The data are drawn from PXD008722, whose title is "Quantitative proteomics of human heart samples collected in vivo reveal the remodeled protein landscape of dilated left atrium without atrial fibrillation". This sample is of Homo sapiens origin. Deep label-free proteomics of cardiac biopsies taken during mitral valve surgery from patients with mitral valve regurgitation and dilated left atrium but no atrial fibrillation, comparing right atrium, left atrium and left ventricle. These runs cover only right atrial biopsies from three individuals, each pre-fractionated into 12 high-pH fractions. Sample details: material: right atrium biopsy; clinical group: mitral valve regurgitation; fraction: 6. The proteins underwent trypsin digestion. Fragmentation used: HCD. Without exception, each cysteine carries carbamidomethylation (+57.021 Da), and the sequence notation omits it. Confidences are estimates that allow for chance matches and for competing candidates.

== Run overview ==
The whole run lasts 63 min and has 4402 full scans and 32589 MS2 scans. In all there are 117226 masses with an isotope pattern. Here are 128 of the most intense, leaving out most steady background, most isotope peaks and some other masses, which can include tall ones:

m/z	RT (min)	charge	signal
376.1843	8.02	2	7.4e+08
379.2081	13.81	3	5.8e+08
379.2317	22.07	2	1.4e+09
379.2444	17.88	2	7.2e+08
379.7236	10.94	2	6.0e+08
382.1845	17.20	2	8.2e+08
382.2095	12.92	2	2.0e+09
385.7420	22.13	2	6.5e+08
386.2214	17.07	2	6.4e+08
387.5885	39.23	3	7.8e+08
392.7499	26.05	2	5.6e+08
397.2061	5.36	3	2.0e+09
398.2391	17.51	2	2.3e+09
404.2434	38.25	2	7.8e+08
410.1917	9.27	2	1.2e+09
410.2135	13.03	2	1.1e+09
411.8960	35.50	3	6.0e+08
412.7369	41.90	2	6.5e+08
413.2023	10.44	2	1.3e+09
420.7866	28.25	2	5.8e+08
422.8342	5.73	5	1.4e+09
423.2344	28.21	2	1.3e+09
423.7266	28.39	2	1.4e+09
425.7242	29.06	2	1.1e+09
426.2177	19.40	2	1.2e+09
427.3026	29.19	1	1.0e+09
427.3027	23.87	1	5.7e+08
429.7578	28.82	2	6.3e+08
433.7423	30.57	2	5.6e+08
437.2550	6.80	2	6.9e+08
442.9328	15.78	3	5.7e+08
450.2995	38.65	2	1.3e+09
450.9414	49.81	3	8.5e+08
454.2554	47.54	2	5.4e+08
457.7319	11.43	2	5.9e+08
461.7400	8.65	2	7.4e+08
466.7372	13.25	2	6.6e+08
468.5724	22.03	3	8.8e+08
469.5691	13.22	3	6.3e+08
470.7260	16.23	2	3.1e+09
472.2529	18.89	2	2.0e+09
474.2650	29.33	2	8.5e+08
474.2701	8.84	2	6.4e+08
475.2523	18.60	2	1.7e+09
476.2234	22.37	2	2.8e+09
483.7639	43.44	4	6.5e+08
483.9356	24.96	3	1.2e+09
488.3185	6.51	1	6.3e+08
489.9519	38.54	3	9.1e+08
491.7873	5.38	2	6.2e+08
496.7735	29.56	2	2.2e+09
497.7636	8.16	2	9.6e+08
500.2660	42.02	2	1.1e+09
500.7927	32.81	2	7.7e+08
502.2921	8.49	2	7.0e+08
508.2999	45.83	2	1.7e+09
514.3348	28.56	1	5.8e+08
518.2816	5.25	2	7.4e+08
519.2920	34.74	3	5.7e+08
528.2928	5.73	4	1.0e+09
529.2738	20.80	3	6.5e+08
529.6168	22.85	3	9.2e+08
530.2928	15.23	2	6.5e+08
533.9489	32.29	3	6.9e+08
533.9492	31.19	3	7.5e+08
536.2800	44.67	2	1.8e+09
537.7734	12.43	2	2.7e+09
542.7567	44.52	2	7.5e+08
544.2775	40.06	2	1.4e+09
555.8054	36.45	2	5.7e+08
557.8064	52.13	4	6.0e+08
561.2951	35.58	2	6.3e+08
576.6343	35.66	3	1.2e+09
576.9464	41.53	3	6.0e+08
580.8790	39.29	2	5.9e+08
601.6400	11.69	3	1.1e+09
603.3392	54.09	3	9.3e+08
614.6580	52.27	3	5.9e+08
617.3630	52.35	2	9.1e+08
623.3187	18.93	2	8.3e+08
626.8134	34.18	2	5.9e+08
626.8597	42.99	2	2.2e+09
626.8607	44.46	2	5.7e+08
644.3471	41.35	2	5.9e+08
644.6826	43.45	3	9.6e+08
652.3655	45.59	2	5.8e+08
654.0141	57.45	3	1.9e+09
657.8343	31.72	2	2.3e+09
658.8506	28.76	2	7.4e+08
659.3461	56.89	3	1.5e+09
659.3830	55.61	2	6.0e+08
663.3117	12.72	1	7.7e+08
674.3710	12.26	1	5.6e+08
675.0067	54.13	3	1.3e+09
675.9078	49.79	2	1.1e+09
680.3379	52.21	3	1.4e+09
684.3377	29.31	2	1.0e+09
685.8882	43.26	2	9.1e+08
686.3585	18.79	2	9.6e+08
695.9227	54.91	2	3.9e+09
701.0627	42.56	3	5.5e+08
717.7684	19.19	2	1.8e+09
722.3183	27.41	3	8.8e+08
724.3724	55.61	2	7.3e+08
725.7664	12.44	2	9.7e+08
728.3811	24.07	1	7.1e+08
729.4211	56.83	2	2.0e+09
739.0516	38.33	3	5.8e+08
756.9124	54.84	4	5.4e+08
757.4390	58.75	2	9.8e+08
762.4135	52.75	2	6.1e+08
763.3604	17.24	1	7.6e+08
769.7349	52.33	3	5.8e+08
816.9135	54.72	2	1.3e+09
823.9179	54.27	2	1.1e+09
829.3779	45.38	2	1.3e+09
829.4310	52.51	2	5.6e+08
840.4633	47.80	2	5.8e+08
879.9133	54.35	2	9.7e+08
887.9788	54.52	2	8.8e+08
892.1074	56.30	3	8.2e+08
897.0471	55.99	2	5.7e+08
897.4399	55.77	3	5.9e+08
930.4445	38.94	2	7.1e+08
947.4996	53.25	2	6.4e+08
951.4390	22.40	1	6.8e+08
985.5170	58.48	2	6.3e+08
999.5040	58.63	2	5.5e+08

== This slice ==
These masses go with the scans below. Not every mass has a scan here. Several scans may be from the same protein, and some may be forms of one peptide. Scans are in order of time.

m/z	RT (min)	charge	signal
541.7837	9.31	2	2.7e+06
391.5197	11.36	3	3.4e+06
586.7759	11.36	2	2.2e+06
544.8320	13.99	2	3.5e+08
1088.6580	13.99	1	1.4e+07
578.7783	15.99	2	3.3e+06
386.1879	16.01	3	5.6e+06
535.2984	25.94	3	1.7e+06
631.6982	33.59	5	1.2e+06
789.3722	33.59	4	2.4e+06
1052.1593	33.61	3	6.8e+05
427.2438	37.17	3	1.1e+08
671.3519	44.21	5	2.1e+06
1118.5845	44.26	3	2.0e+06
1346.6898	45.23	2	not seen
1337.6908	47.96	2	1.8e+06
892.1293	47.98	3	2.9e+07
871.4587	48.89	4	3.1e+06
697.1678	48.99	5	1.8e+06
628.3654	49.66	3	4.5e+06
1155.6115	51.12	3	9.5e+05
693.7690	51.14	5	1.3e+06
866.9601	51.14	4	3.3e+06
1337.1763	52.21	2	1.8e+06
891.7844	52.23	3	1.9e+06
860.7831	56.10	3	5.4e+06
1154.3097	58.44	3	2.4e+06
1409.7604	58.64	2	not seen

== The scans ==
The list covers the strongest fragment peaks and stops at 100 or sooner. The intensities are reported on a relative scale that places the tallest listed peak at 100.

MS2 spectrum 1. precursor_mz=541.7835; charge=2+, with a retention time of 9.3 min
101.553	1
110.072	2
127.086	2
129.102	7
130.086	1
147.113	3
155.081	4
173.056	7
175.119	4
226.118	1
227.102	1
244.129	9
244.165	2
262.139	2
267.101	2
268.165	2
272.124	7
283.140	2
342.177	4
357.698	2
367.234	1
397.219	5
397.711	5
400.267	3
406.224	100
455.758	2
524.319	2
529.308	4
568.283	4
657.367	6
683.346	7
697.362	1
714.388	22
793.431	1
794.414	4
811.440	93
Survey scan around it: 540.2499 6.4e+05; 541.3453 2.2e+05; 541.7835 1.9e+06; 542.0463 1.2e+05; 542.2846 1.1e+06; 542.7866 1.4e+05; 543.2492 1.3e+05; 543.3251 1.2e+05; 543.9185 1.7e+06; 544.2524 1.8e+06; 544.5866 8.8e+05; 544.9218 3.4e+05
Suggested sequence: DGVPGQERPK
Assignment confidence: 0.99
Alternatives: nothing close
Protein: Isoform 4 of Microtubule-associated protein 4 (MAP4, P27816-4)
Matched peaks:
- internal PG-CO, 127.09
- y1-H2O, 129.10
- y1-NH3, 130.09
- y1, 147.11
- internal PG, 155.08
- b2, 173.06
- a3, 244.13
- y2, 244.17
- b3, 272.12
- internal PGQ, 283.14
- y6++, 357.70
- y7-H2O++, 397.22
- y7-NH3++, 397.71
- y3, 400.27
- y7++, 406.22
- y8++, 455.76
- y4, 529.31
- internal PGQER, 568.28
- y5, 657.37
- y6-NH3, 697.36
- y6, 714.39
- y7-H2O, 793.43
- y7-NH3, 794.41
- y7, 811.44

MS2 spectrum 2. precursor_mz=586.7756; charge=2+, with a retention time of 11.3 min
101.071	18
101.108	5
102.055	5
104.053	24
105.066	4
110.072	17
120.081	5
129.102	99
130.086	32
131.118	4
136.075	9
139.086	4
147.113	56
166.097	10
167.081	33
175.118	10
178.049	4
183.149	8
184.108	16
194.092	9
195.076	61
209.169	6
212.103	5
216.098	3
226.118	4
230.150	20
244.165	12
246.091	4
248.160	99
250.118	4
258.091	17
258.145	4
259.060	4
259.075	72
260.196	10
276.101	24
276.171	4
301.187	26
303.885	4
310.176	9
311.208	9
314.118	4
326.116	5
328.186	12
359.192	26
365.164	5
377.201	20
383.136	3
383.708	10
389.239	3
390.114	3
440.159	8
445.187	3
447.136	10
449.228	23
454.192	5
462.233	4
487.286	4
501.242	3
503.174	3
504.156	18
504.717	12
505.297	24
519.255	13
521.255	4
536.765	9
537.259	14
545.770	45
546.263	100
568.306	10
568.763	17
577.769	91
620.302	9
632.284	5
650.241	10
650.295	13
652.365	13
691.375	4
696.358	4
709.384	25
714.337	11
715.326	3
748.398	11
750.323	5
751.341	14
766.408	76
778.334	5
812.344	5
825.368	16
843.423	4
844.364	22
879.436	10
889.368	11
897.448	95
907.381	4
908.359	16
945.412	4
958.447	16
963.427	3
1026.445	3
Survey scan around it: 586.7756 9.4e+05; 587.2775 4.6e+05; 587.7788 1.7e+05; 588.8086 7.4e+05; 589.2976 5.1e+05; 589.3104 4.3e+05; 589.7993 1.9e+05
Suggested sequence: QM[Oxidation]MGGFKETK
Assignment confidence: 0.99
Alternatives: nothing close
Protein: Protein kinase C and casein kinase substrate in neurons protein 2 (PACSIN2, Q9UNF0)
Matched peaks:
- a1, 101.07
- imm. K, 101.11
- imm. E, 102.06
- imm. M, 104.05
- imm. F, 120.08
- y1-H2O, 129.10
- y1-NH3, 130.09
- y1, 147.11
- b2-CH4SO, 212.10
- y2-H2O, 230.15
- internal MGG, 246.09
- y2, 248.16
- b2-H2O, 258.09
- internal KE, 258.15
- b2-NH3, 259.08
- b2, 276.10
- internal FK, 276.17
- y3-H2O, 359.19
- y3, 377.20
- y7++, 383.71
- b3-NH3, 390.11
- b4-NH3, 447.14
- y8++, 449.23
- b8-H2O++, 454.19
- internal GFKE, 462.23
- y4-H2O, 487.29
- b5-H2O, 503.17
- b5-NH3, 504.16
- b9-H2O++, 504.72
- y4, 505.30
- precursor-H2O++, 577.77
- b6-H2O, 650.24
- y5, 652.37
- y6-H2O, 691.38
- y6, 709.38
- y7-H2O, 748.40
- y7, 766.41
- b7-H2O, 778.33
- y8-H2O, 879.44
- y8, 897.45
- b8-H2O, 907.38
- b8-NH3, 908.36
- b9, 1026.45

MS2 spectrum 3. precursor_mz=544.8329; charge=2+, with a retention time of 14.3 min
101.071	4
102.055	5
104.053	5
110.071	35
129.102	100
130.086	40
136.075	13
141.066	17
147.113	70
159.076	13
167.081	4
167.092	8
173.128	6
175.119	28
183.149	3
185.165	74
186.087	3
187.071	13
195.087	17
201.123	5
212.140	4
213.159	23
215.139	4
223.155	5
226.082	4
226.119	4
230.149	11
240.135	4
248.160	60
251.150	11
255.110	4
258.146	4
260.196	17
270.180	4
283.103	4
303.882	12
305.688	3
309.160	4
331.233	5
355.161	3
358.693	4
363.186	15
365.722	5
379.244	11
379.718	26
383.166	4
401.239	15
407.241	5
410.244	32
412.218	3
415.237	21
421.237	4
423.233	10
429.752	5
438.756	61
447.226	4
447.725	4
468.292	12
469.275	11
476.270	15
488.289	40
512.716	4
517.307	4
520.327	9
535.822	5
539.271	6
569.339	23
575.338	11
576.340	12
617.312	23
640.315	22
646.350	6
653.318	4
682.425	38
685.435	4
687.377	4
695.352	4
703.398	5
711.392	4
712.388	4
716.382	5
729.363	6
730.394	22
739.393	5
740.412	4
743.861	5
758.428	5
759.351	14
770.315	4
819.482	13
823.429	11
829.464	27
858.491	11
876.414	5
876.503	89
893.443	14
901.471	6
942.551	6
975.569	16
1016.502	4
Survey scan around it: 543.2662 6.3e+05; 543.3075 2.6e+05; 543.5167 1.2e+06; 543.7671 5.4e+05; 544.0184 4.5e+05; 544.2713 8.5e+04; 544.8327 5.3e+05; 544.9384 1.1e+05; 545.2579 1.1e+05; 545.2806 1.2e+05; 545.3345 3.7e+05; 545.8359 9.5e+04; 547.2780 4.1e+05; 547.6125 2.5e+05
Suggested sequence: IVGHLTHALK
Assignment confidence: 0.99
Alternatives: nothing close
Protein: Acetyl-CoA acetyltransferase, mitochondrial (ACAT1, P24752)
Matched peaks:
- imm. H, 110.07
- y1-H2O, 129.10
- y1-NH3, 130.09
- y1, 147.11
- internal GH-CO, 167.09
- a2, 185.17
- internal GH, 195.09
- b2, 213.16
- internal LT, 215.14
- internal HL-CO, 223.16
- internal HL, 251.15
- y2, 260.20
- b3, 270.18
- y3, 331.23
- a4, 379.24
- b7++, 379.72
- y7-H2O++, 401.24
- b4, 407.24
- y7++, 410.24
- b8++, 415.24
- internal LTHA, 423.23
- y8-H2O++, 429.75
- y8++, 438.76
- y4, 468.29
- y9++, 488.29
- b5, 520.33
- precursor-H2O++, 535.82
- y5, 569.34
- y6, 682.43
- b7-H2O, 740.41
- b7, 758.43
- y7, 819.48
- b8, 829.46
- y8-H2O, 858.49
- y8, 876.50
- b9, 942.55
- y9, 975.57

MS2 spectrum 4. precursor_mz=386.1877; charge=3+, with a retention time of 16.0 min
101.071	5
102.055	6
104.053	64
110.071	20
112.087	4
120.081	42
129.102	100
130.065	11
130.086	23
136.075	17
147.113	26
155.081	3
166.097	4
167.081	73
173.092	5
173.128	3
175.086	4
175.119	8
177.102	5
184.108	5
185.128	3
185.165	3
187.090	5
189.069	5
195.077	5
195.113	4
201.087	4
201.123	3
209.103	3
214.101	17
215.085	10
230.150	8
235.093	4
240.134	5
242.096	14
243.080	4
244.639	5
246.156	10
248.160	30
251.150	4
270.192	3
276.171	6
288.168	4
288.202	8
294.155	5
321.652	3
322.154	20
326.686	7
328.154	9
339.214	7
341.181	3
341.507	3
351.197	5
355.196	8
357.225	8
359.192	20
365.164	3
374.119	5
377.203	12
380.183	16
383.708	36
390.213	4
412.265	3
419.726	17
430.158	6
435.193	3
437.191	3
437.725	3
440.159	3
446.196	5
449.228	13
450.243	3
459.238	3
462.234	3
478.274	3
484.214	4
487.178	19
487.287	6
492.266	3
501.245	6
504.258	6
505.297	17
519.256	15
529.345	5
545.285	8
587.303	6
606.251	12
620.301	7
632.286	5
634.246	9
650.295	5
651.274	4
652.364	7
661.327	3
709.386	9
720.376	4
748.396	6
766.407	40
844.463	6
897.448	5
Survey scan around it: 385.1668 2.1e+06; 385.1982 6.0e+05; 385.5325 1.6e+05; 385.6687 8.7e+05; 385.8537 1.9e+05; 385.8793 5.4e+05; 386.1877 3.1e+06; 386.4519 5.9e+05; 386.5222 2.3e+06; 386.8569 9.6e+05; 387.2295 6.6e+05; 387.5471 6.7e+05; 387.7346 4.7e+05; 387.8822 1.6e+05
Against scan 2, the neutral mass is about 16.00 Da lighter. The peaks in common include that scan's y3, y4, y5, y6, y7, y7++, y8 and y8++.
Suggested sequence: QMMGGFKETK
Assignment confidence: 0.99
Alternatives: nothing close
Protein: Protein kinase C and casein kinase substrate in neurons protein 2 (PACSIN2, Q9UNF0)
Matched peaks:
- a1, 101.07
- imm. E, 102.06
- imm. M, 104.05
- imm. F, 120.08
- y1-H2O, 129.10
- y1-NH3, 130.09
- y1, 147.11
- internal MG, 189.07
- y2-H2O, 230.15
- b2-H2O, 242.10
- b2-NH3, 243.08
- y4-NH3++, 244.64
- y2, 248.16
- internal FK, 276.17
- y5++, 326.69
- y6++, 355.20
- y3-H2O, 359.19
- b3-NH3, 374.12
- y3, 377.20
- precursor-H2O+++, 380.18
- y7++, 383.71
- internal GGFK, 390.21
- b4-H2O, 430.16
- b8-H2O++, 446.20
- y8++, 449.23
- internal GFKE, 462.23
- b5-H2O, 487.18
- y4-H2O, 487.29
- y4, 505.30
- b6-H2O, 634.25
- y5, 652.36
- y6, 709.39
- y7-H2O, 748.40
- y7, 766.41
- y8, 897.45

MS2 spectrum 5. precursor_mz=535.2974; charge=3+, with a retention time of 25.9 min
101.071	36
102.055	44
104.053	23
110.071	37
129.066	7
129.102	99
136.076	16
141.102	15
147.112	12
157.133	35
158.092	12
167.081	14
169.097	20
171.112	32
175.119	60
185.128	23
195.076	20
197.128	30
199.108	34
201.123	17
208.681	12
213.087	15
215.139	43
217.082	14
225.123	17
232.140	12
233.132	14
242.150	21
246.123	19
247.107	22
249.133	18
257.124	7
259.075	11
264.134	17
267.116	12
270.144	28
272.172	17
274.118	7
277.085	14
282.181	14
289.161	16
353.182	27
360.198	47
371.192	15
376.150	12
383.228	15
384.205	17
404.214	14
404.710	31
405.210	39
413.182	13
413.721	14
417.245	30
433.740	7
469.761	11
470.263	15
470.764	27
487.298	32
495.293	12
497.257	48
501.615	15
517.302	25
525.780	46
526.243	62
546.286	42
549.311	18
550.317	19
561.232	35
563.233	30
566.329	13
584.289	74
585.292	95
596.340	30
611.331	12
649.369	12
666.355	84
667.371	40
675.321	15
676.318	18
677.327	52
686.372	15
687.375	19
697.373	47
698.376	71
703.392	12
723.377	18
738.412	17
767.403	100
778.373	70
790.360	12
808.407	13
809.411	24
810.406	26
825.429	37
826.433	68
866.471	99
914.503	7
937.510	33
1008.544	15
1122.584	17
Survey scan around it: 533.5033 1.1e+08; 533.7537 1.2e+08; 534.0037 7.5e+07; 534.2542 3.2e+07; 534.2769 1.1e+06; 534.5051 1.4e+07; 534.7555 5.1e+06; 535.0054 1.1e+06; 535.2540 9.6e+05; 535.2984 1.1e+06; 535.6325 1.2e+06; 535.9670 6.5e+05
Suggested sequence: unassigned

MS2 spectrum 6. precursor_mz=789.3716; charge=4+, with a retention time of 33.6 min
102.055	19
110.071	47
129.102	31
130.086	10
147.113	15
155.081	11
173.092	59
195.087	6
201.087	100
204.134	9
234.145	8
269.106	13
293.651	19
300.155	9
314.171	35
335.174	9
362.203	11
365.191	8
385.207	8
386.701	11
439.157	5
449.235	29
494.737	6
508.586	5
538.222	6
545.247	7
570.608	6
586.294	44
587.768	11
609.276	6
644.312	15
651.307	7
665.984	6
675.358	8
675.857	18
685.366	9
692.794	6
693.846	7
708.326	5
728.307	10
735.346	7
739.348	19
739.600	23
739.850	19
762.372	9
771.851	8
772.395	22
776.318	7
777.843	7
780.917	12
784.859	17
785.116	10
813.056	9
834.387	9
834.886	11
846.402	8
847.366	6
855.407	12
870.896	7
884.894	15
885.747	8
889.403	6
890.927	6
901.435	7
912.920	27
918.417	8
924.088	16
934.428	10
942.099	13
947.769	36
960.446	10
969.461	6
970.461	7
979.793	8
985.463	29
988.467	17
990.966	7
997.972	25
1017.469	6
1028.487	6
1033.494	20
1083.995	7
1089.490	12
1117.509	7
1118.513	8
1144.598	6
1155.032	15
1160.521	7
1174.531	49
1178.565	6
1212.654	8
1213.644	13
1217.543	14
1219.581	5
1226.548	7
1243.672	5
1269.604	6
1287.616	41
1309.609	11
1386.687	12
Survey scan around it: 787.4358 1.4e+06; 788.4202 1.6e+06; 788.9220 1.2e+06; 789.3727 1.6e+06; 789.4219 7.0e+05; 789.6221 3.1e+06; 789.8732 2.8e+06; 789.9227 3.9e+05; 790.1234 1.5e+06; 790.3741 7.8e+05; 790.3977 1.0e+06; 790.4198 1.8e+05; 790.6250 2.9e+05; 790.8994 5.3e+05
Suggested sequence: AELADSMKNEAGIDEGHVIGESESVHSGASK
Assignment confidence: 0.99
Alternatives: nothing close
Protein: Isoform 4 of Microtubule-associated protein 4 (MAP4, P27816-4)
Matched peaks:
- imm. E, 102.06
- imm. H, 110.07
- y1-H2O, 129.10
- y1-NH3, 130.09
- y1, 147.11
- a2, 173.09
- internal GH, 195.09
- b2, 201.09
- y2, 234.15
- y6++, 293.65
- internal LAD, 300.16
- b3, 314.17
- y4, 362.20
- b4, 385.21
- y8++, 386.70
- internal DEGH, 439.16
- y5, 449.24
- y10++, 494.74
- y15+++, 508.59
- b10++, 545.25
- y17+++, 570.61
- y6, 586.29
- y12++, 587.77
- b12++, 609.28
- y13++, 644.31
- y7, 685.37
- y14++, 693.85
- y29++++, 739.35
- y29++++ M+1, 739.60
- y29++++ M+2, 739.85
- y15++, 762.37
- y8, 772.40
- precursor-H2O++++, 784.86
- precursor-NH3++++, 785.12
- y24+++, 813.06
- b8, 846.40
- y17++, 855.41
- b17++, 884.89
- y26+++, 885.75
- y9, 901.44
- y18++, 912.92
- y27+++, 924.09
- b18++, 934.43
- y28+++, 947.77
- b9, 960.45
- y19++, 969.46
- y10-H2O, 970.46
- y29+++, 985.46
- y10, 988.47
- b19++, 990.97
- y20++, 997.97
- y30+++, 1028.49
- y21++, 1033.49
- b21++, 1084.00
- b10, 1089.49
- y11, 1117.51
- b22-H2O++, 1118.51
- y23++, 1155.03
- b11, 1160.52
- y12, 1174.53
- b12, 1217.54
- b24-H2O++, 1226.55
- y13-H2O, 1269.60
- y13, 1287.62
- y14, 1386.69

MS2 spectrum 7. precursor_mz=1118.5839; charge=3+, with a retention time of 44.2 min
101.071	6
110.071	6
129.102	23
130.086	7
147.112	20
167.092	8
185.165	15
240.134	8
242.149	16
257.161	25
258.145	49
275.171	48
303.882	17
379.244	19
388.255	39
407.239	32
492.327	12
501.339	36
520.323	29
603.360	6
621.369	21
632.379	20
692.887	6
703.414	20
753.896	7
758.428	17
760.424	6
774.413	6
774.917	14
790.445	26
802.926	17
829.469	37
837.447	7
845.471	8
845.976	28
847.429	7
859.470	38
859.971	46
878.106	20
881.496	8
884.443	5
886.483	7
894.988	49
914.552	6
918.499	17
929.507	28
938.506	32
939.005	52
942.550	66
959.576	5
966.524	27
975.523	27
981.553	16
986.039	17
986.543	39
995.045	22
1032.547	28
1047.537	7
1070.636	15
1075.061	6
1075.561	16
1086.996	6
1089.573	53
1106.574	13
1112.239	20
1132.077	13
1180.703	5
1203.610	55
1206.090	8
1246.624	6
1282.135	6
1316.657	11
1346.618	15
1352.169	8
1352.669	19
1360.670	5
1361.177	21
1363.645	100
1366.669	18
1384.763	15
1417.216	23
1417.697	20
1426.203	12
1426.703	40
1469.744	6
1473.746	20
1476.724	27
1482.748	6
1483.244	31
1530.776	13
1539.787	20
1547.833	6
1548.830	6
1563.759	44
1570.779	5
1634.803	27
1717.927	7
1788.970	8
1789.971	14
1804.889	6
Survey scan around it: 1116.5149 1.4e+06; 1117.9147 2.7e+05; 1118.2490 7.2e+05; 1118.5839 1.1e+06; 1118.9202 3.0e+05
Suggested sequence: IVGHLTHALKQGEYGLASICNGGGGASAMLIQK with an M+2 precursor
Assignment confidence: 0.99
Alternatives: nothing close
Protein: Acetyl-CoA acetyltransferase, mitochondrial (ACAT1, P24752)
Matched peaks:
- imm. Q, 101.07
- imm. H, 110.07
- y1-H2O, 129.10
- y1-NH3, 130.09
- y1, 147.11
- a2, 185.17
- internal IQ, 242.15
- y2-H2O, 257.16
- y2-NH3, 258.15
- y2, 275.17
- a4, 379.24
- y3, 388.26
- b4, 407.24
- a5, 492.33
- y4, 501.34
- b5, 520.32
- b6-H2O, 603.36
- b6, 621.37
- y5, 632.38
- b13++, 692.89
- y6, 703.41
- b7, 758.43
- b14++, 774.41
- b14++ M+1, 774.92
- y7, 790.45
- b15++, 802.93
- b8, 829.47
- b16++, 859.47
- b16++ M+1, 859.97
- b17-NH3++, 886.48
- b17++, 894.99
- a9, 914.55
- y9, 918.50
- b18-H2O++, 929.51
- b18++, 938.51
- b18++ M+1, 939.01
- b9, 942.55
- y10, 975.52
- b19-H2O++, 986.04
- b19-NH3++, 986.54
- b19++, 995.05
- y11, 1032.55
- b10, 1070.64
- b20++, 1075.06
- b20++ M+1, 1075.56
- y12, 1089.57
- precursor-NH3+++, 1112.24
- b21++, 1132.08
- b11-H2O, 1180.70
- y13, 1203.61
- b27-NH3++, 1316.66
- y14-NH3, 1346.62
- b28-NH3++, 1352.17
- b28-NH3++ M+1, 1352.67
- b28++, 1360.67
- b28++ M+1, 1361.18
- y14, 1363.65
- b13, 1384.76
- b29-NH3++, 1417.70
- b29++, 1426.20
- b29++ M+1, 1426.70
- b30-H2O++, 1473.75
- y15, 1476.72
- b30++, 1482.75
- b30++ M+1, 1483.24
- b31-NH3++, 1530.78
- b14, 1547.83
- b14 M+1, 1548.83
- y16, 1563.76
- y17, 1634.80
- b16, 1717.93
- b17, 1788.97
- b17 M+1, 1789.97
- y19, 1804.89

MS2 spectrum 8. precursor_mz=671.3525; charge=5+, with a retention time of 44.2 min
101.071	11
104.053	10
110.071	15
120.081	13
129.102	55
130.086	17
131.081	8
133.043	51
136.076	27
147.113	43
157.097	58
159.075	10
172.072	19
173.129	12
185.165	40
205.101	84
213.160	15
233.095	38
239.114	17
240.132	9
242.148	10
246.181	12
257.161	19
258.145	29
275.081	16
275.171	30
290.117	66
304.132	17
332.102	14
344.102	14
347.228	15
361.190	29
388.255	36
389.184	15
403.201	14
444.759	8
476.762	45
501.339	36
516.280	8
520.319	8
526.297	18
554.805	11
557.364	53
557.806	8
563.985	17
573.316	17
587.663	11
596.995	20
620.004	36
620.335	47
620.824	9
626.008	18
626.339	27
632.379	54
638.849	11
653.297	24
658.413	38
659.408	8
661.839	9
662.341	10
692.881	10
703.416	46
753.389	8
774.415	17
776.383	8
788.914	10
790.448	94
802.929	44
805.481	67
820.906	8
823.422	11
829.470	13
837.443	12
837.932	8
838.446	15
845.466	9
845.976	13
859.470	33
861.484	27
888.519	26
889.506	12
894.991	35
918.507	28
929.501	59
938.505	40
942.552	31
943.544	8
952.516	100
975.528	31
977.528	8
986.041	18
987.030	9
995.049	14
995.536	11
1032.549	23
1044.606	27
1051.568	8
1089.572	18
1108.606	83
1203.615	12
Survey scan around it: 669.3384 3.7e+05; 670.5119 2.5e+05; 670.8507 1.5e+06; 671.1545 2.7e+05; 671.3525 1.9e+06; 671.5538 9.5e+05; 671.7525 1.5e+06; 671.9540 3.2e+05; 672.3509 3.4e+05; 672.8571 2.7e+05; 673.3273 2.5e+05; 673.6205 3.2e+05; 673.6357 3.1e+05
Suggested sequence: IVGHLTHALKQGEYGLASICNGGGGASAMLIQK with an M+1 precursor
Assignment confidence: 0.99
Alternatives: nothing close
Protein: Acetyl-CoA acetyltransferase, mitochondrial (ACAT1, P24752)
Matched peaks:
- imm. Q, 101.07
- imm. M, 104.05
- imm. H, 110.07
- y1-H2O, 129.10
- y1-NH3, 130.09
- internal AS-CO, 131.08
- imm. C(cam), 133.04
- imm. Y, 136.08
- y1, 147.11
- internal VG, 157.10
- internal AS, 159.08
- internal NG, 172.07
- a2, 185.17
- b2, 213.16
- internal TH, 239.11
- internal IQ, 242.15
- y2-H2O, 257.16
- y2-NH3, 258.15
- internal CN, 275.08
- y2, 275.17
- internal SAM, 290.12
- internal CNG, 332.10
- y3, 388.26
- internal SAML, 403.20
- y4, 501.34
- b5, 520.32
- b16+++, 573.32
- b17+++, 597.00
- b18+++, 626.01
- b18+++ M+1, 626.34
- y5, 632.38
- b13++, 692.88
- y6, 703.42
- b14++, 774.42
- y7, 790.45
- b15++, 802.93
- b8, 829.47
- b16++, 859.47
- y8, 861.48
- b17++, 894.99
- y9, 918.51
- b18-H2O++, 929.50
- b18++, 938.51
- b9, 942.55
- y10, 975.53
- b19-H2O++, 986.04
- b19++, 995.05
- y11, 1032.55
- y12, 1089.57
- y13, 1203.62

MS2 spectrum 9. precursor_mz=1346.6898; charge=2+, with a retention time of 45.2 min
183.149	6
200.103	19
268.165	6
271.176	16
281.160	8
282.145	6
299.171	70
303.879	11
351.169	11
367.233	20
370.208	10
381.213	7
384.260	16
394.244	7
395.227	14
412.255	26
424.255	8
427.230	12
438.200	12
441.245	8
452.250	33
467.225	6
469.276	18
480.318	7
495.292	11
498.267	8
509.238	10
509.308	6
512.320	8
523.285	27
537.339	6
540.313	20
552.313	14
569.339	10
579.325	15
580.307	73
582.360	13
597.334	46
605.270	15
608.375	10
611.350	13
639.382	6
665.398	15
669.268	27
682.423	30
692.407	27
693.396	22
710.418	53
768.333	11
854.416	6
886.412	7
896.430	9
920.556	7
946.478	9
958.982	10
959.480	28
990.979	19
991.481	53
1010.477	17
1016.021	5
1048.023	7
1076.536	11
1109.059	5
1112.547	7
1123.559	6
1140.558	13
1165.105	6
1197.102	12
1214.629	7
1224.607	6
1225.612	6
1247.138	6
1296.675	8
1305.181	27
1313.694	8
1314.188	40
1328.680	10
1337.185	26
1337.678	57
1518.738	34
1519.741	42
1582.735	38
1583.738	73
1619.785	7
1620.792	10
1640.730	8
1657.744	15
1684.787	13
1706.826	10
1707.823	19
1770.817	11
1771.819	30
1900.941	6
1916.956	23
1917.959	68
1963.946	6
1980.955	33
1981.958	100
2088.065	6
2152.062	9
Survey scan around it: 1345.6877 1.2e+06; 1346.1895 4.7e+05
Suggested sequence: QAVLGAGLPISTPCTTINKVCASGM[Oxidation]K with an M+2 precursor
Assignment confidence: 0.99
Alternatives: nothing close
Protein: Acetyl-CoA acetyltransferase, mitochondrial (ACAT1, P24752)
Matched peaks:
- b2, 200.10
- internal GLP, 268.17
- a3, 271.18
- b3-H2O, 281.16
- b3-NH3, 282.15
- b3, 299.17
- y3, 351.17
- a4, 384.26
- b4-H2O, 394.24
- b4-NH3, 395.23
- b4, 412.26
- y4, 438.20
- b5-NH3, 452.25
- b5, 469.28
- y5, 509.24
- a6, 512.32
- b6-NH3, 523.29
- b6, 540.31
- a7, 569.34
- b7-H2O, 579.33
- b7-NH3, 580.31
- b7, 597.33
- y6-CH4SO, 605.27
- y6, 669.27
- a8, 682.42
- b8-H2O, 692.41
- b8-NH3, 693.40
- b8, 710.42
- y7, 768.33
- y8, 896.43
- b10, 920.56
- y9-CH4SO, 946.48
- y18-CH4SO++, 958.98
- y18-CH4SO++ M+1, 959.48
- y18++, 990.98
- y18++ M+1, 991.48
- y9, 1010.48
- y10, 1123.56
- y11, 1224.61
- y11 M+1, 1225.61
- precursor-CH4SO++, 1313.69
- precursor-CH4SO++ M+1, 1314.19
- y14-CH4SO, 1518.74
- y14-CH4SO M+1, 1519.74
- y14, 1582.74
- y14 M+1, 1583.74
- y15-CH4SO, 1619.79
- y15-CH4SO M+1, 1620.79
- y16-CH4SO, 1706.83
- y16-CH4SO M+1, 1707.82
- y16, 1770.82
- y16 M+1, 1771.82
- y18-CH4SO, 1916.96
- y18-CH4SO M+1, 1917.96
- y18, 1980.96
- y18 M+1, 1981.96

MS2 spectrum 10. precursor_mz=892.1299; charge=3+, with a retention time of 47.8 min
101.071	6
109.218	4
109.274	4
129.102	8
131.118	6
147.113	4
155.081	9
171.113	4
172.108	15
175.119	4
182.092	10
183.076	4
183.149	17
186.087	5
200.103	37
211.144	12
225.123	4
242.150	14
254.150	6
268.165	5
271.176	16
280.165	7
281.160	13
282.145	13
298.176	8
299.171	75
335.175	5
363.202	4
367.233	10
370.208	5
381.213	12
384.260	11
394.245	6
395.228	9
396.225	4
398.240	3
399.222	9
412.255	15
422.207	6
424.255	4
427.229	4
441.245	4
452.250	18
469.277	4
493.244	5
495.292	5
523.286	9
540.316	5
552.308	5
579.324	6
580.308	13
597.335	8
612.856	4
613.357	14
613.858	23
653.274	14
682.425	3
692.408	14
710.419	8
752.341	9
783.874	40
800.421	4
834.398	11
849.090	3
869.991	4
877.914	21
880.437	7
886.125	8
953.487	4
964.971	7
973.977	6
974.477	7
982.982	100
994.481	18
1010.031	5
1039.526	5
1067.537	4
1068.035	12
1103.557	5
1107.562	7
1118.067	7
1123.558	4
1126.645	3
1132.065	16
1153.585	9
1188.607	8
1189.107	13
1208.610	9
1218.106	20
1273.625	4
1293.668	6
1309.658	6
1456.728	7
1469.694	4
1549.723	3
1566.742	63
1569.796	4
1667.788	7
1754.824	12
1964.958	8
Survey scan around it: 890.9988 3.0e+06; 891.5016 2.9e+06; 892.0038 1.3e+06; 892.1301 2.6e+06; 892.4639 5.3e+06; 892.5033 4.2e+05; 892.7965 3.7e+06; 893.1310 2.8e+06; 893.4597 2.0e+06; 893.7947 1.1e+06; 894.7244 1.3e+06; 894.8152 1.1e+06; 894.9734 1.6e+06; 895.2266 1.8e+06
Suggested sequence: QAVLGAGLPISTPCTTINKVCASGMK
Assignment confidence: 0.99
Alternatives: nothing close
Protein: Acetyl-CoA acetyltransferase, mitochondrial (ACAT1, P24752)
Matched peaks:
- a1, 101.07
- y1-H2O, 129.10
- y1, 147.11
- internal AV, 171.11
- a2, 172.11
- b2-H2O, 182.09
- b2-NH3, 183.08
- internal LP-CO, 183.15
- internal GAG, 186.09
- b2, 200.10
- internal LP, 211.14
- internal LGA, 242.15
- internal GLP, 268.17
- a3, 271.18
- internal PIS-H2O, 280.17
- b3-H2O, 281.16
- b3-NH3, 282.15
- internal PIS, 298.18
- b3, 299.17
- y3, 335.18
- a4, 384.26
- b4-H2O, 394.25
- b4-NH3, 395.23
- internal PIST, 399.22
- b4, 412.26
- y4, 422.21
- b5-NH3, 452.25
- b5, 469.28
- y5, 493.24
- b6-NH3, 523.29
- b6, 540.32
- b7-H2O, 579.32
- b7-NH3, 580.31
- b7, 597.34
- y6, 653.27
- a8, 682.43
- b8-H2O, 692.41
- b8, 710.42
- y7, 752.34
- y14++, 783.87
- y15++, 834.40
- y16++, 877.91
- y8, 880.44
- precursor-H2O+++, 886.13
- y18-H2O++, 973.98
- y18-NH3++, 974.48
- y18++, 982.98
- y9, 994.48
- y19++, 1039.53
- y20++, 1068.04
- y21++, 1103.56
- y10, 1107.56
- y22-NH3++, 1123.56
- y22++, 1132.07
- y23++, 1188.61
- y23++ M+1, 1189.11
- y11, 1208.61
- y12, 1309.66
- y13, 1469.69
- y14-NH3, 1549.72
- y14, 1566.74
- y15, 1667.79
- y16, 1754.82
- y18, 1964.96

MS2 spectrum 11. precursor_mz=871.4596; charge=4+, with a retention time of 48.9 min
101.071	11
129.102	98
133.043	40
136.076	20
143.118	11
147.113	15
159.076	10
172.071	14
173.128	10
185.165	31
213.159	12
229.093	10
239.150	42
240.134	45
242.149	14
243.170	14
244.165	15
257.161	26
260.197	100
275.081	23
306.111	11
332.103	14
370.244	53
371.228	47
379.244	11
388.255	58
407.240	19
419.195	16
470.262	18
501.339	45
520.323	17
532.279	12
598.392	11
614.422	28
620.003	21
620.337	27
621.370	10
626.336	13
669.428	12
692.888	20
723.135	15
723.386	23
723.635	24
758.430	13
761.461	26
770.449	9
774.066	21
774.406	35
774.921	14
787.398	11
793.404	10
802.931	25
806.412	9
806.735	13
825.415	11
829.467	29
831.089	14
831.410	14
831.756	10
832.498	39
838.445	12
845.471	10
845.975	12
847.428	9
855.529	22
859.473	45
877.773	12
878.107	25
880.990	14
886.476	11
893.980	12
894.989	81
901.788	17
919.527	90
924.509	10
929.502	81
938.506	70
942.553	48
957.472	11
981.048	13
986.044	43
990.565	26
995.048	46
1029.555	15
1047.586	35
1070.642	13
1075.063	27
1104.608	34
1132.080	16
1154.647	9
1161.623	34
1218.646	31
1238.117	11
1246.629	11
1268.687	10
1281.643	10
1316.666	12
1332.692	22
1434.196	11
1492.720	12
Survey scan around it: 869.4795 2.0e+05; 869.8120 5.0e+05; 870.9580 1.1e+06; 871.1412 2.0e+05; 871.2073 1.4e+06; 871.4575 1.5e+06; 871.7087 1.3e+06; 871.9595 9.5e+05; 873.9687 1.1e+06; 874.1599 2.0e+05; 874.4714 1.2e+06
Suggested sequence: IVGHLTHALKQGEYGLASICNGGGGASAM[Oxidation]LIQKL with an M+2 precursor
Assignment confidence: 0.99
Alternatives: nothing close
Protein: Acetyl-CoA acetyltransferase, mitochondrial (ACAT1, P24752)
Matched peaks:
- imm. Q, 101.07
- imm. C(cam), 133.04
- imm. Y, 136.08
- internal AS, 159.08
- internal NG, 172.07
- a2, 185.17
- b2, 213.16
- internal NGG, 229.09
- internal IQ, 242.15
- y2-NH3, 243.17
- internal KQ, 257.16
- y2, 260.20
- internal CN, 275.08
- internal SAM[Oxidation], 306.11
- internal CNG, 332.10
- y3-H2O, 370.24
- y3-NH3, 371.23
- a4, 379.24
- y3, 388.26
- b4, 407.24
- internal SAM[Oxidation]L, 419.20
- y4, 501.34
- b5, 520.32
- y5, 614.42
- b6, 621.37
- b13++, 692.89
- b7, 758.43
- y6, 761.46
- b22+++, 774.07
- b22+++ M+1, 774.41
- b15++, 802.93
- b8, 829.47
- b25+++, 831.09
- y7, 832.50
- y8-CH4SO, 855.53
- b16++, 859.47
- b17-NH3++, 886.48
- b17++, 894.99
- y8, 919.53
- b18-H2O++, 929.50
- b18++, 938.51
- b9, 942.55
- b19-H2O++, 986.04
- y9, 990.57
- b19++, 995.05
- y10, 1047.59
- b10, 1070.64
- b20++, 1075.06
- y11, 1104.61
- b21++, 1132.08
- y13-CH4SO, 1154.65
- y12, 1161.62
- y13, 1218.65
- y14-CH4SO, 1268.69
- b26++, 1281.64
- y14, 1332.69
- b29++, 1434.20
- y15, 1492.72

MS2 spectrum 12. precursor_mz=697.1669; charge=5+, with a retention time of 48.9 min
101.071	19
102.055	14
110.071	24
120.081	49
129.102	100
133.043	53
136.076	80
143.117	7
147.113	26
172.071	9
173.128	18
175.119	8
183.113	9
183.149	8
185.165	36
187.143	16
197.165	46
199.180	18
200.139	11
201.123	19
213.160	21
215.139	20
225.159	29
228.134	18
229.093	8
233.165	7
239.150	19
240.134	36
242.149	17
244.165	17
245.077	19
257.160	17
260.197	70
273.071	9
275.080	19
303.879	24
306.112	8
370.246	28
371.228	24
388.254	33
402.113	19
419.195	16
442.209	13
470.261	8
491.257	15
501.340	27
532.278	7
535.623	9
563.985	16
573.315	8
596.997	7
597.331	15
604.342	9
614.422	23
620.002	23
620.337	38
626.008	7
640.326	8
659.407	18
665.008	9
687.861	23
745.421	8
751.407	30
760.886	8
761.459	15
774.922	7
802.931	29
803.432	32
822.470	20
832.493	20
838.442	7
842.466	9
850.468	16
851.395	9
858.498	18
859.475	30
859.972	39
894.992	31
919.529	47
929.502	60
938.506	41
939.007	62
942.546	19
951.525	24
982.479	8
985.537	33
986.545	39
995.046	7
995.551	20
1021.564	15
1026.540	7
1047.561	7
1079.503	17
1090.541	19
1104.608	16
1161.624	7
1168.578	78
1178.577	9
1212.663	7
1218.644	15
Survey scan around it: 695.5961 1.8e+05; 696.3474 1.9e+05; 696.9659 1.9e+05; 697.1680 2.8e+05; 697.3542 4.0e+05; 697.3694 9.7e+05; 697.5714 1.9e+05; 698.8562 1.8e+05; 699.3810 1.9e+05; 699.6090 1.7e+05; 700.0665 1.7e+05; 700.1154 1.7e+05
Suggested sequence: IVGHLTHALKQGEYGLASICN[Deamidated]GGGGASAM[Oxidation]LIQKL
Assignment confidence: 0.45
Alternatives: IVGHLTHALKQGEYGLASICNGGGGASAM[Oxidation]LIQKL with an M+1 precursor (prob. 0.45)
Protein: Acetyl-CoA acetyltransferase, mitochondrial (ACAT1, P24752)
Matched peaks under the best match:
- imm. Q, 101.07
- imm. E, 102.06
- imm. H, 110.07
- imm. C(cam), 133.04
- imm. Y, 136.08
- internal GGG, 172.07
- a2, 185.17
- b2, 213.16
- internal GGGG, 229.09
- internal GLA, 242.15
- y2, 260.20
- internal SAM[Oxidation], 306.11
- y3-H2O, 370.25
- y3-NH3, 371.23
- y3, 388.25
- internal SAM[Oxidation]L, 419.20
- y4, 501.34
- b15+++, 535.62
- b16+++, 573.32
- b17+++, 597.00
- y5, 614.42
- b18+++, 626.01
- y6, 761.46
- b15++, 802.93
- b15++ M+1, 803.43
- y7, 832.49
- b16-H2O++, 850.47
- b16++, 859.48
- b16++ M+1, 859.97
- b17++, 894.99
- y8, 919.53
- b18-H2O++, 929.50
- b18++, 938.51
- b18++ M+1, 939.01
- b9, 942.55
- b19-NH3++, 986.55
- b19++, 995.05
- y32+++, 1090.54
- y11, 1104.61
- y12, 1161.62
- y13, 1218.64

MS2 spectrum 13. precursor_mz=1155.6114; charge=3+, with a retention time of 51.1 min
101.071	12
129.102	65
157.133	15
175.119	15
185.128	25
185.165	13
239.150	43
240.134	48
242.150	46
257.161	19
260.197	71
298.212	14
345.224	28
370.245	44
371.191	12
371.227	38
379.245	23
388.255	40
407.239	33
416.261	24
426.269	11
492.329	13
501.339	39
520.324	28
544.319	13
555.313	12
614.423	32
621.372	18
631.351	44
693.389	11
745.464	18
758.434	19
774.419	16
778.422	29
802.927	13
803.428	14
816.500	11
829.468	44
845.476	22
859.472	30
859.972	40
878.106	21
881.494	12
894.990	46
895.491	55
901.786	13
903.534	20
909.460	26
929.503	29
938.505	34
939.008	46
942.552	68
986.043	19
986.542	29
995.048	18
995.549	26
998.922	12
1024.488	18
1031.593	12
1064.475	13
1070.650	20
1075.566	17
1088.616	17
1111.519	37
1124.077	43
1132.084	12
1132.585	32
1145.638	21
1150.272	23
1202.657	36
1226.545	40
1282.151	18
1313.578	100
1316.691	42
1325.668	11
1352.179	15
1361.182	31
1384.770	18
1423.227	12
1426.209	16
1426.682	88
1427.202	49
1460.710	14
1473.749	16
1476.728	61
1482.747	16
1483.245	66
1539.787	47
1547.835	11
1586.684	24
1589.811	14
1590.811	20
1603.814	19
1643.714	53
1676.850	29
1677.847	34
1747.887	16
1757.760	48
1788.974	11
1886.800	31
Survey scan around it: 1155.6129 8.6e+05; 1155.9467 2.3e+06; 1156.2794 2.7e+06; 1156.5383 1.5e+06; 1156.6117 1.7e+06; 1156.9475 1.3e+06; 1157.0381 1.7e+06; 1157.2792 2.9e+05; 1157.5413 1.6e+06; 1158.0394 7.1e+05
Compared with scan 3, the neutral mass is about 2376.16 Da heavier. Recurring here: scan 3's b4, b5, b7, b8 and b9.
Suggested sequence: IVGHLTHALKQGEYGLASICNGGGGASAMLIQKL
Assignment confidence: 0.99
Alternatives: nothing close
Protein: Acetyl-CoA acetyltransferase, mitochondrial (ACAT1, P24752)
Matched peaks:
- imm. Q, 101.07
- a2, 185.17
- internal GLA, 242.15
- y2, 260.20
- y3-H2O, 370.25
- y3-NH3, 371.23
- a4, 379.25
- y3, 388.26
- b4, 407.24
- a5, 492.33
- y4, 501.34
- b5, 520.32
- y5, 614.42
- b6, 621.37
- y6, 745.46
- b7, 758.43
- b14++, 774.42
- b15++, 802.93
- b15++ M+1, 803.43
- y7, 816.50
- b8, 829.47
- b16++, 859.47
- b16++ M+1, 859.97
- b17++, 894.99
- b17++ M+1, 895.49
- y8, 903.53
- b18-H2O++, 929.50
- b18++, 938.51
- b18++ M+1, 939.01
- b9, 942.55
- b19-H2O++, 986.04
- b19-NH3++, 986.54
- b19++, 995.05
- b19++ M+1, 995.55
- y10, 1031.59
- b10, 1070.65
- y11, 1088.62
- b21++, 1132.08
- b21++ M+1, 1132.59
- y12, 1145.64
- y13, 1202.66
- y14, 1316.69
- b28-NH3++, 1352.18
- b13, 1384.77
- b29++, 1426.21
- b30-H2O++, 1473.75
- y15, 1476.73
- b30++, 1482.75
- b14, 1547.84
- y16, 1589.81
- y16 M+1, 1590.81
- y17, 1676.85
- y17 M+1, 1677.85
- y18, 1747.89
- b17, 1788.97
Probable second peptide in the scan: AILQENGCLSDSDMFSQAGLR (2+, m/z 1156.54): y1 175.12, b2 185.13, b3 298.21, y3 345.22, y4 416.26, b4 426.27, y5 544.32, b5 555.31, y6 631.35, y7 778.42, y8 909.46, y9 1024.49, y10 1111.52, y11 1226.55, y12 1313.58, y14 1586.68, y15 1643.71, y16 1757.76, y17 1886.80

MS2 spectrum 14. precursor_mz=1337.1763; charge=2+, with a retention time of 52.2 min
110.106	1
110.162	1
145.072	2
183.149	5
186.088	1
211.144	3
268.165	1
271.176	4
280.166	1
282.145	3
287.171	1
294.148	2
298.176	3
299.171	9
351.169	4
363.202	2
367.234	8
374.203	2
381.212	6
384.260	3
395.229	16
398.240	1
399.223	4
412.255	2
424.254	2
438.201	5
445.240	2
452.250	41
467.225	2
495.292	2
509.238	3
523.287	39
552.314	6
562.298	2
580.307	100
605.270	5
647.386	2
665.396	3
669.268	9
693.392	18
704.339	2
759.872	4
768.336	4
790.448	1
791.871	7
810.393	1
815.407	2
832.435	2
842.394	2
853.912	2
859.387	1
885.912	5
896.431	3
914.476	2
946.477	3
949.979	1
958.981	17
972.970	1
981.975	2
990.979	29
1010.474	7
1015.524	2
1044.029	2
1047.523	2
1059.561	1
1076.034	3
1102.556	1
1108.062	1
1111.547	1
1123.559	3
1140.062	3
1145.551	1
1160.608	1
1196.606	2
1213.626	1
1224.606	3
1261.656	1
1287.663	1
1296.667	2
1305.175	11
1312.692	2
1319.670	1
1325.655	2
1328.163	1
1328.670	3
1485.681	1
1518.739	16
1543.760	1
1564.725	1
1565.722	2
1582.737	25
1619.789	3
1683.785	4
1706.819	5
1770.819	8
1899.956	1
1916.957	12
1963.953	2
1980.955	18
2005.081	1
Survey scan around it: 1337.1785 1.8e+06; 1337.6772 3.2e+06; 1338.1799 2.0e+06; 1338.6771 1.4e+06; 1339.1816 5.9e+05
Suggested sequence: [Gln->pyro-Glu]-QAVLGAGLPISTPCTTINKVCASGM[Oxidation]K
Assignment confidence: 0.99
Alternatives: nothing close
Protein: Acetyl-CoA acetyltransferase, mitochondrial (ACAT1, P24752)
Matched peaks:
- internal LP-CO, 183.15
- internal GAG, 186.09
- internal LP, 211.14
- internal GLP, 268.17
- internal PIS-H2O, 280.17
- b3, 282.15
- y3-CH4SO, 287.17
- y2, 294.15
- internal PIS, 298.18
- internal LGAG, 299.17
- y3, 351.17
- a4, 367.23
- y4-CH4SO, 374.20
- b4, 395.23
- internal PIST, 399.22
- a5, 424.25
- y4, 438.20
- y5-CH4SO, 445.24
- b5, 452.25
- a6, 495.29
- y5, 509.24
- b6, 523.29
- a7, 552.31
- b7-H2O, 562.30
- b7, 580.31
- y6-CH4SO, 605.27
- a8, 665.40
- y6, 669.27
- b8, 693.39
- y7-CH4SO, 704.34
- y14-CH4SO++, 759.87
- y7, 768.34
- b9, 790.45
- y14++, 791.87
- y15-CH4SO++, 810.39
- y8-CH4SO, 832.44
- y15++, 842.39
- y16-CH4SO++, 853.91
- y16++, 885.91
- y8, 896.43
- y9-CH4SO, 946.48
- y18-CH4SO++, 958.98
- y18-H2O++, 981.98
- y18++, 990.98
- y9, 1010.47
- y19-CH4SO++, 1015.52
- y20-CH4SO++, 1044.03
- y19++, 1047.52
- y10-CH4SO, 1059.56
- y20++, 1076.03
- y22-CH4SO++, 1108.06
- y21++, 1111.55
- y10, 1123.56
- y22++, 1140.06
- y11-CH4SO, 1160.61
- y23++, 1196.61
- y11, 1224.61
- y12-CH4SO, 1261.66
- precursor-CH4SO++, 1305.18
- y12, 1325.66
- precursor-H2O++, 1328.16
- precursor-NH3++, 1328.67
- y13, 1485.68
- y14-CH4SO, 1518.74
- y14-H2O, 1564.73
- y14-NH3, 1565.72
- y14, 1582.74
- y15-CH4SO, 1619.79
- y15, 1683.79
- y16-CH4SO, 1706.82
- y16, 1770.82
- y18-CH4SO, 1916.96
- y18, 1980.96
- b20, 2005.08

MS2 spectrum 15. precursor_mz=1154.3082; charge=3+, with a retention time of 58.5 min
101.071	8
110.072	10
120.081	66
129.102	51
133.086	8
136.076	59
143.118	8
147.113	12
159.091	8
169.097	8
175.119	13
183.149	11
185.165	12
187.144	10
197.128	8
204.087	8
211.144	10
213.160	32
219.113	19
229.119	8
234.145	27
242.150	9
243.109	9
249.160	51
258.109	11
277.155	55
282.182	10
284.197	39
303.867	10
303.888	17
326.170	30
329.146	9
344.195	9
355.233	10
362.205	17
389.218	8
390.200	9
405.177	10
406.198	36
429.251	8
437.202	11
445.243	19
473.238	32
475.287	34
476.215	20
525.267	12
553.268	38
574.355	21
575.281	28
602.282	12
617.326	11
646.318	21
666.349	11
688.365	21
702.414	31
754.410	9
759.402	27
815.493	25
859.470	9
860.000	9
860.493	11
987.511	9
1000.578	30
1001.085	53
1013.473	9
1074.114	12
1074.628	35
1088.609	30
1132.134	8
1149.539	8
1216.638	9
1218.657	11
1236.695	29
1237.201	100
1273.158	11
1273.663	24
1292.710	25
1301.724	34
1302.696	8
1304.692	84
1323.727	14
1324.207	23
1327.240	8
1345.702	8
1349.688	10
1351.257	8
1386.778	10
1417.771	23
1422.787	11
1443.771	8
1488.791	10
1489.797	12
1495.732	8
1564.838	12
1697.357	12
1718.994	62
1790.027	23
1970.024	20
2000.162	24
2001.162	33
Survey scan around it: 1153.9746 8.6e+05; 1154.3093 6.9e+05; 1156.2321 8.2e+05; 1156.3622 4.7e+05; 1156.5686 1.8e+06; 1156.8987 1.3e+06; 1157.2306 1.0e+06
Suggested sequence: IVAFADAAVEPIDFPIAPVYAASMVLKDVGLKK with an M+2 precursor
Assignment confidence: 0.90
Alternatives: nothing close
Protein: Acetyl-CoA acetyltransferase, mitochondrial (ACAT1, P24752)
Matched peaks:
- imm. F, 120.08
- y1-H2O, 129.10
- imm. Y, 136.08
- y1, 147.11
- a2, 185.17
- b2, 213.16
- internal AAV, 242.15
- internal ADA, 258.11
- internal PIA, 282.18
- b3, 284.20
- internal VEP, 326.17
- internal ADAA, 329.15
- internal VAFA, 389.22
- internal AFAD, 405.18
- internal FPIA, 429.25
- internal PIDF, 473.24
- b6, 617.33
- b7, 688.37
- b8, 759.40
- y16++, 860.00
- b10, 987.51
- y19++, 1000.58
- y19++ M+1, 1001.09
- y20++, 1074.11
- y23++, 1236.70
- y23++ M+1, 1237.20
- y24-NH3++, 1292.71
- y16, 1718.99
- y17, 1790.03
- y19, 2000.16
- y19 M+1, 2001.16

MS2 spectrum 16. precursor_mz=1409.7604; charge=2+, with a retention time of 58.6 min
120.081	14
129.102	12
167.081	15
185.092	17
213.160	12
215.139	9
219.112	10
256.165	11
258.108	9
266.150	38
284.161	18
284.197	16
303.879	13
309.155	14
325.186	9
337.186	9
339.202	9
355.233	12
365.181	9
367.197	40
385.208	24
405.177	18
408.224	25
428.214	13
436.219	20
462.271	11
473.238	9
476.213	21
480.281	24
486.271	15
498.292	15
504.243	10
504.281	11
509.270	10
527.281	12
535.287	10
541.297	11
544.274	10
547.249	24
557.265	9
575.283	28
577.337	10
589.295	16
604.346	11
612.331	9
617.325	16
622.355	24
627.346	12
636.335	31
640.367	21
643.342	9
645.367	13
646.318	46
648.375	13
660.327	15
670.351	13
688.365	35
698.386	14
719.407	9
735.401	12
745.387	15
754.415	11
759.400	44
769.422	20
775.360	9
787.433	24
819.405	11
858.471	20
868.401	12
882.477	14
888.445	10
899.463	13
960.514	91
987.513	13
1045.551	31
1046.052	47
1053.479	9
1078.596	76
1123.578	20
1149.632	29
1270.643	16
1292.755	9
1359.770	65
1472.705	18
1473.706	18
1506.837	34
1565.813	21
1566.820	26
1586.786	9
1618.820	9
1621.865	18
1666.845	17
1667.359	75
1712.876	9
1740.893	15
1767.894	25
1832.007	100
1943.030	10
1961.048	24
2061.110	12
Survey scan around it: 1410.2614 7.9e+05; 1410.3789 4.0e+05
Suggested sequence: IVAFADAAVEPIDFPIAPVYAASMVLK
Assignment confidence: 0.98
Alternatives: nothing close
Protein: Acetyl-CoA acetyltransferase, mitochondrial (ACAT1, P24752)
Matched peaks:
- imm. F, 120.08
- y1-H2O, 129.10
- b2, 213.16
- internal ADA, 258.11
- b3, 284.20
- internal AFAD, 405.18
- internal PIDF, 473.24
- y5, 577.34
- internal PVYAAS, 589.30
- b6, 617.33
- y6, 648.38
- b7-H2O, 670.35
- b7, 688.37
- y7, 719.41
- b8, 759.40
- b9, 858.47
- y8, 882.48
- b10, 987.51
- y10, 1078.60
- y11, 1149.63
- y13, 1359.77
- y14, 1506.84
- y15, 1621.87
- y17, 1832.01
- y18-H2O, 1943.03
- y18, 1961.05

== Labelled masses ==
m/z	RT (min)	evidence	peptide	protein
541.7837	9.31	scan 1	DGVPGQERPK	MAP4
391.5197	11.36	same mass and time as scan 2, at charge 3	QM[Oxidation]MGGFKETK	PACSIN2
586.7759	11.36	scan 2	QM[Oxidation]MGGFKETK	PACSIN2
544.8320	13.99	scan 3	IVGHLTHALK	ACAT1
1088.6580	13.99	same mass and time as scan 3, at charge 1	IVGHLTHALK	ACAT1
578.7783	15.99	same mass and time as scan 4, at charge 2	QMMGGFKETK	PACSIN2
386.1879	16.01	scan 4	QMMGGFKETK	PACSIN2
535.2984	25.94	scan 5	unknown	-
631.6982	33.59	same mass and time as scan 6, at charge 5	AELADSMKNEAGIDEGHVIGESESVHSGASK	MAP4
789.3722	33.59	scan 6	AELADSMKNEAGIDEGHVIGESESVHSGASK	MAP4
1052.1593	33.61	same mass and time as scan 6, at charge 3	AELADSMKNEAGIDEGHVIGESESVHSGASK	MAP4
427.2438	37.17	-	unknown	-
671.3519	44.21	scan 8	IVGHLTHALKQGEYGLASICNGGGGASAMLIQK with an M+1 precursor	ACAT1
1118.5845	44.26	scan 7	IVGHLTHALKQGEYGLASICNGGGGASAMLIQK with an M+2 precursor	ACAT1
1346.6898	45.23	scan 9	QAVLGAGLPISTPCTTINKVCASGM[Oxidation]K with an M+2 precursor	ACAT1
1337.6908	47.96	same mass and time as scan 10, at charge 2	QAVLGAGLPISTPCTTINKVCASGMK	ACAT1
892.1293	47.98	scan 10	QAVLGAGLPISTPCTTINKVCASGMK	ACAT1
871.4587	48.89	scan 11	IVGHLTHALKQGEYGLASICNGGGGASAM[Oxidation]LIQKL with an M+2 precursor	ACAT1
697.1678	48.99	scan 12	IVGHLTHALKQGEYGLASICN[Deamidated]GGGGASAM[Oxidation]LIQKL (uncertain)	ACAT1
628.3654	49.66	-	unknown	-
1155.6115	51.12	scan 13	IVGHLTHALKQGEYGLASICNGGGGASAMLIQKL	ACAT1
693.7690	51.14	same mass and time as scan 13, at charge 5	IVGHLTHALKQGEYGLASICNGGGGASAMLIQKL	ACAT1
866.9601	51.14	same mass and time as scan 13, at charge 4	IVGHLTHALKQGEYGLASICNGGGGASAMLIQKL	ACAT1
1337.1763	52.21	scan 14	[Gln->pyro-Glu]-QAVLGAGLPISTPCTTINKVCASGM[Oxidation]K	ACAT1
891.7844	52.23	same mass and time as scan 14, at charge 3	[Gln->pyro-Glu]-QAVLGAGLPISTPCTTINKVCASGM[Oxidation]K	ACAT1
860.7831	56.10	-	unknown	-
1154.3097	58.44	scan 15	IVAFADAAVEPIDFPIAPVYAASMVLKDVGLKK with an M+2 precursor	ACAT1
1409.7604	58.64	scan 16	IVAFADAAVEPIDFPIAPVYAASMVLK	ACAT1

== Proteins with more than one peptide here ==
- Scans 1 and 6: 2 peptides of Isoform 4 of Microtubule-associated protein 4 (MAP4, P27816-4). These scans cover residues 92-101 and 138-168 of its 872 residues.
- Scans 3, 7, 8, 9, 10, 11, 12, 13, 14, 15 and 16: 6 peptides of Acetyl-CoA acetyltransferase, mitochondrial (ACAT1, P24752). These scans cover residues 106-131, 312-344 and 394-427 of its 427 residues.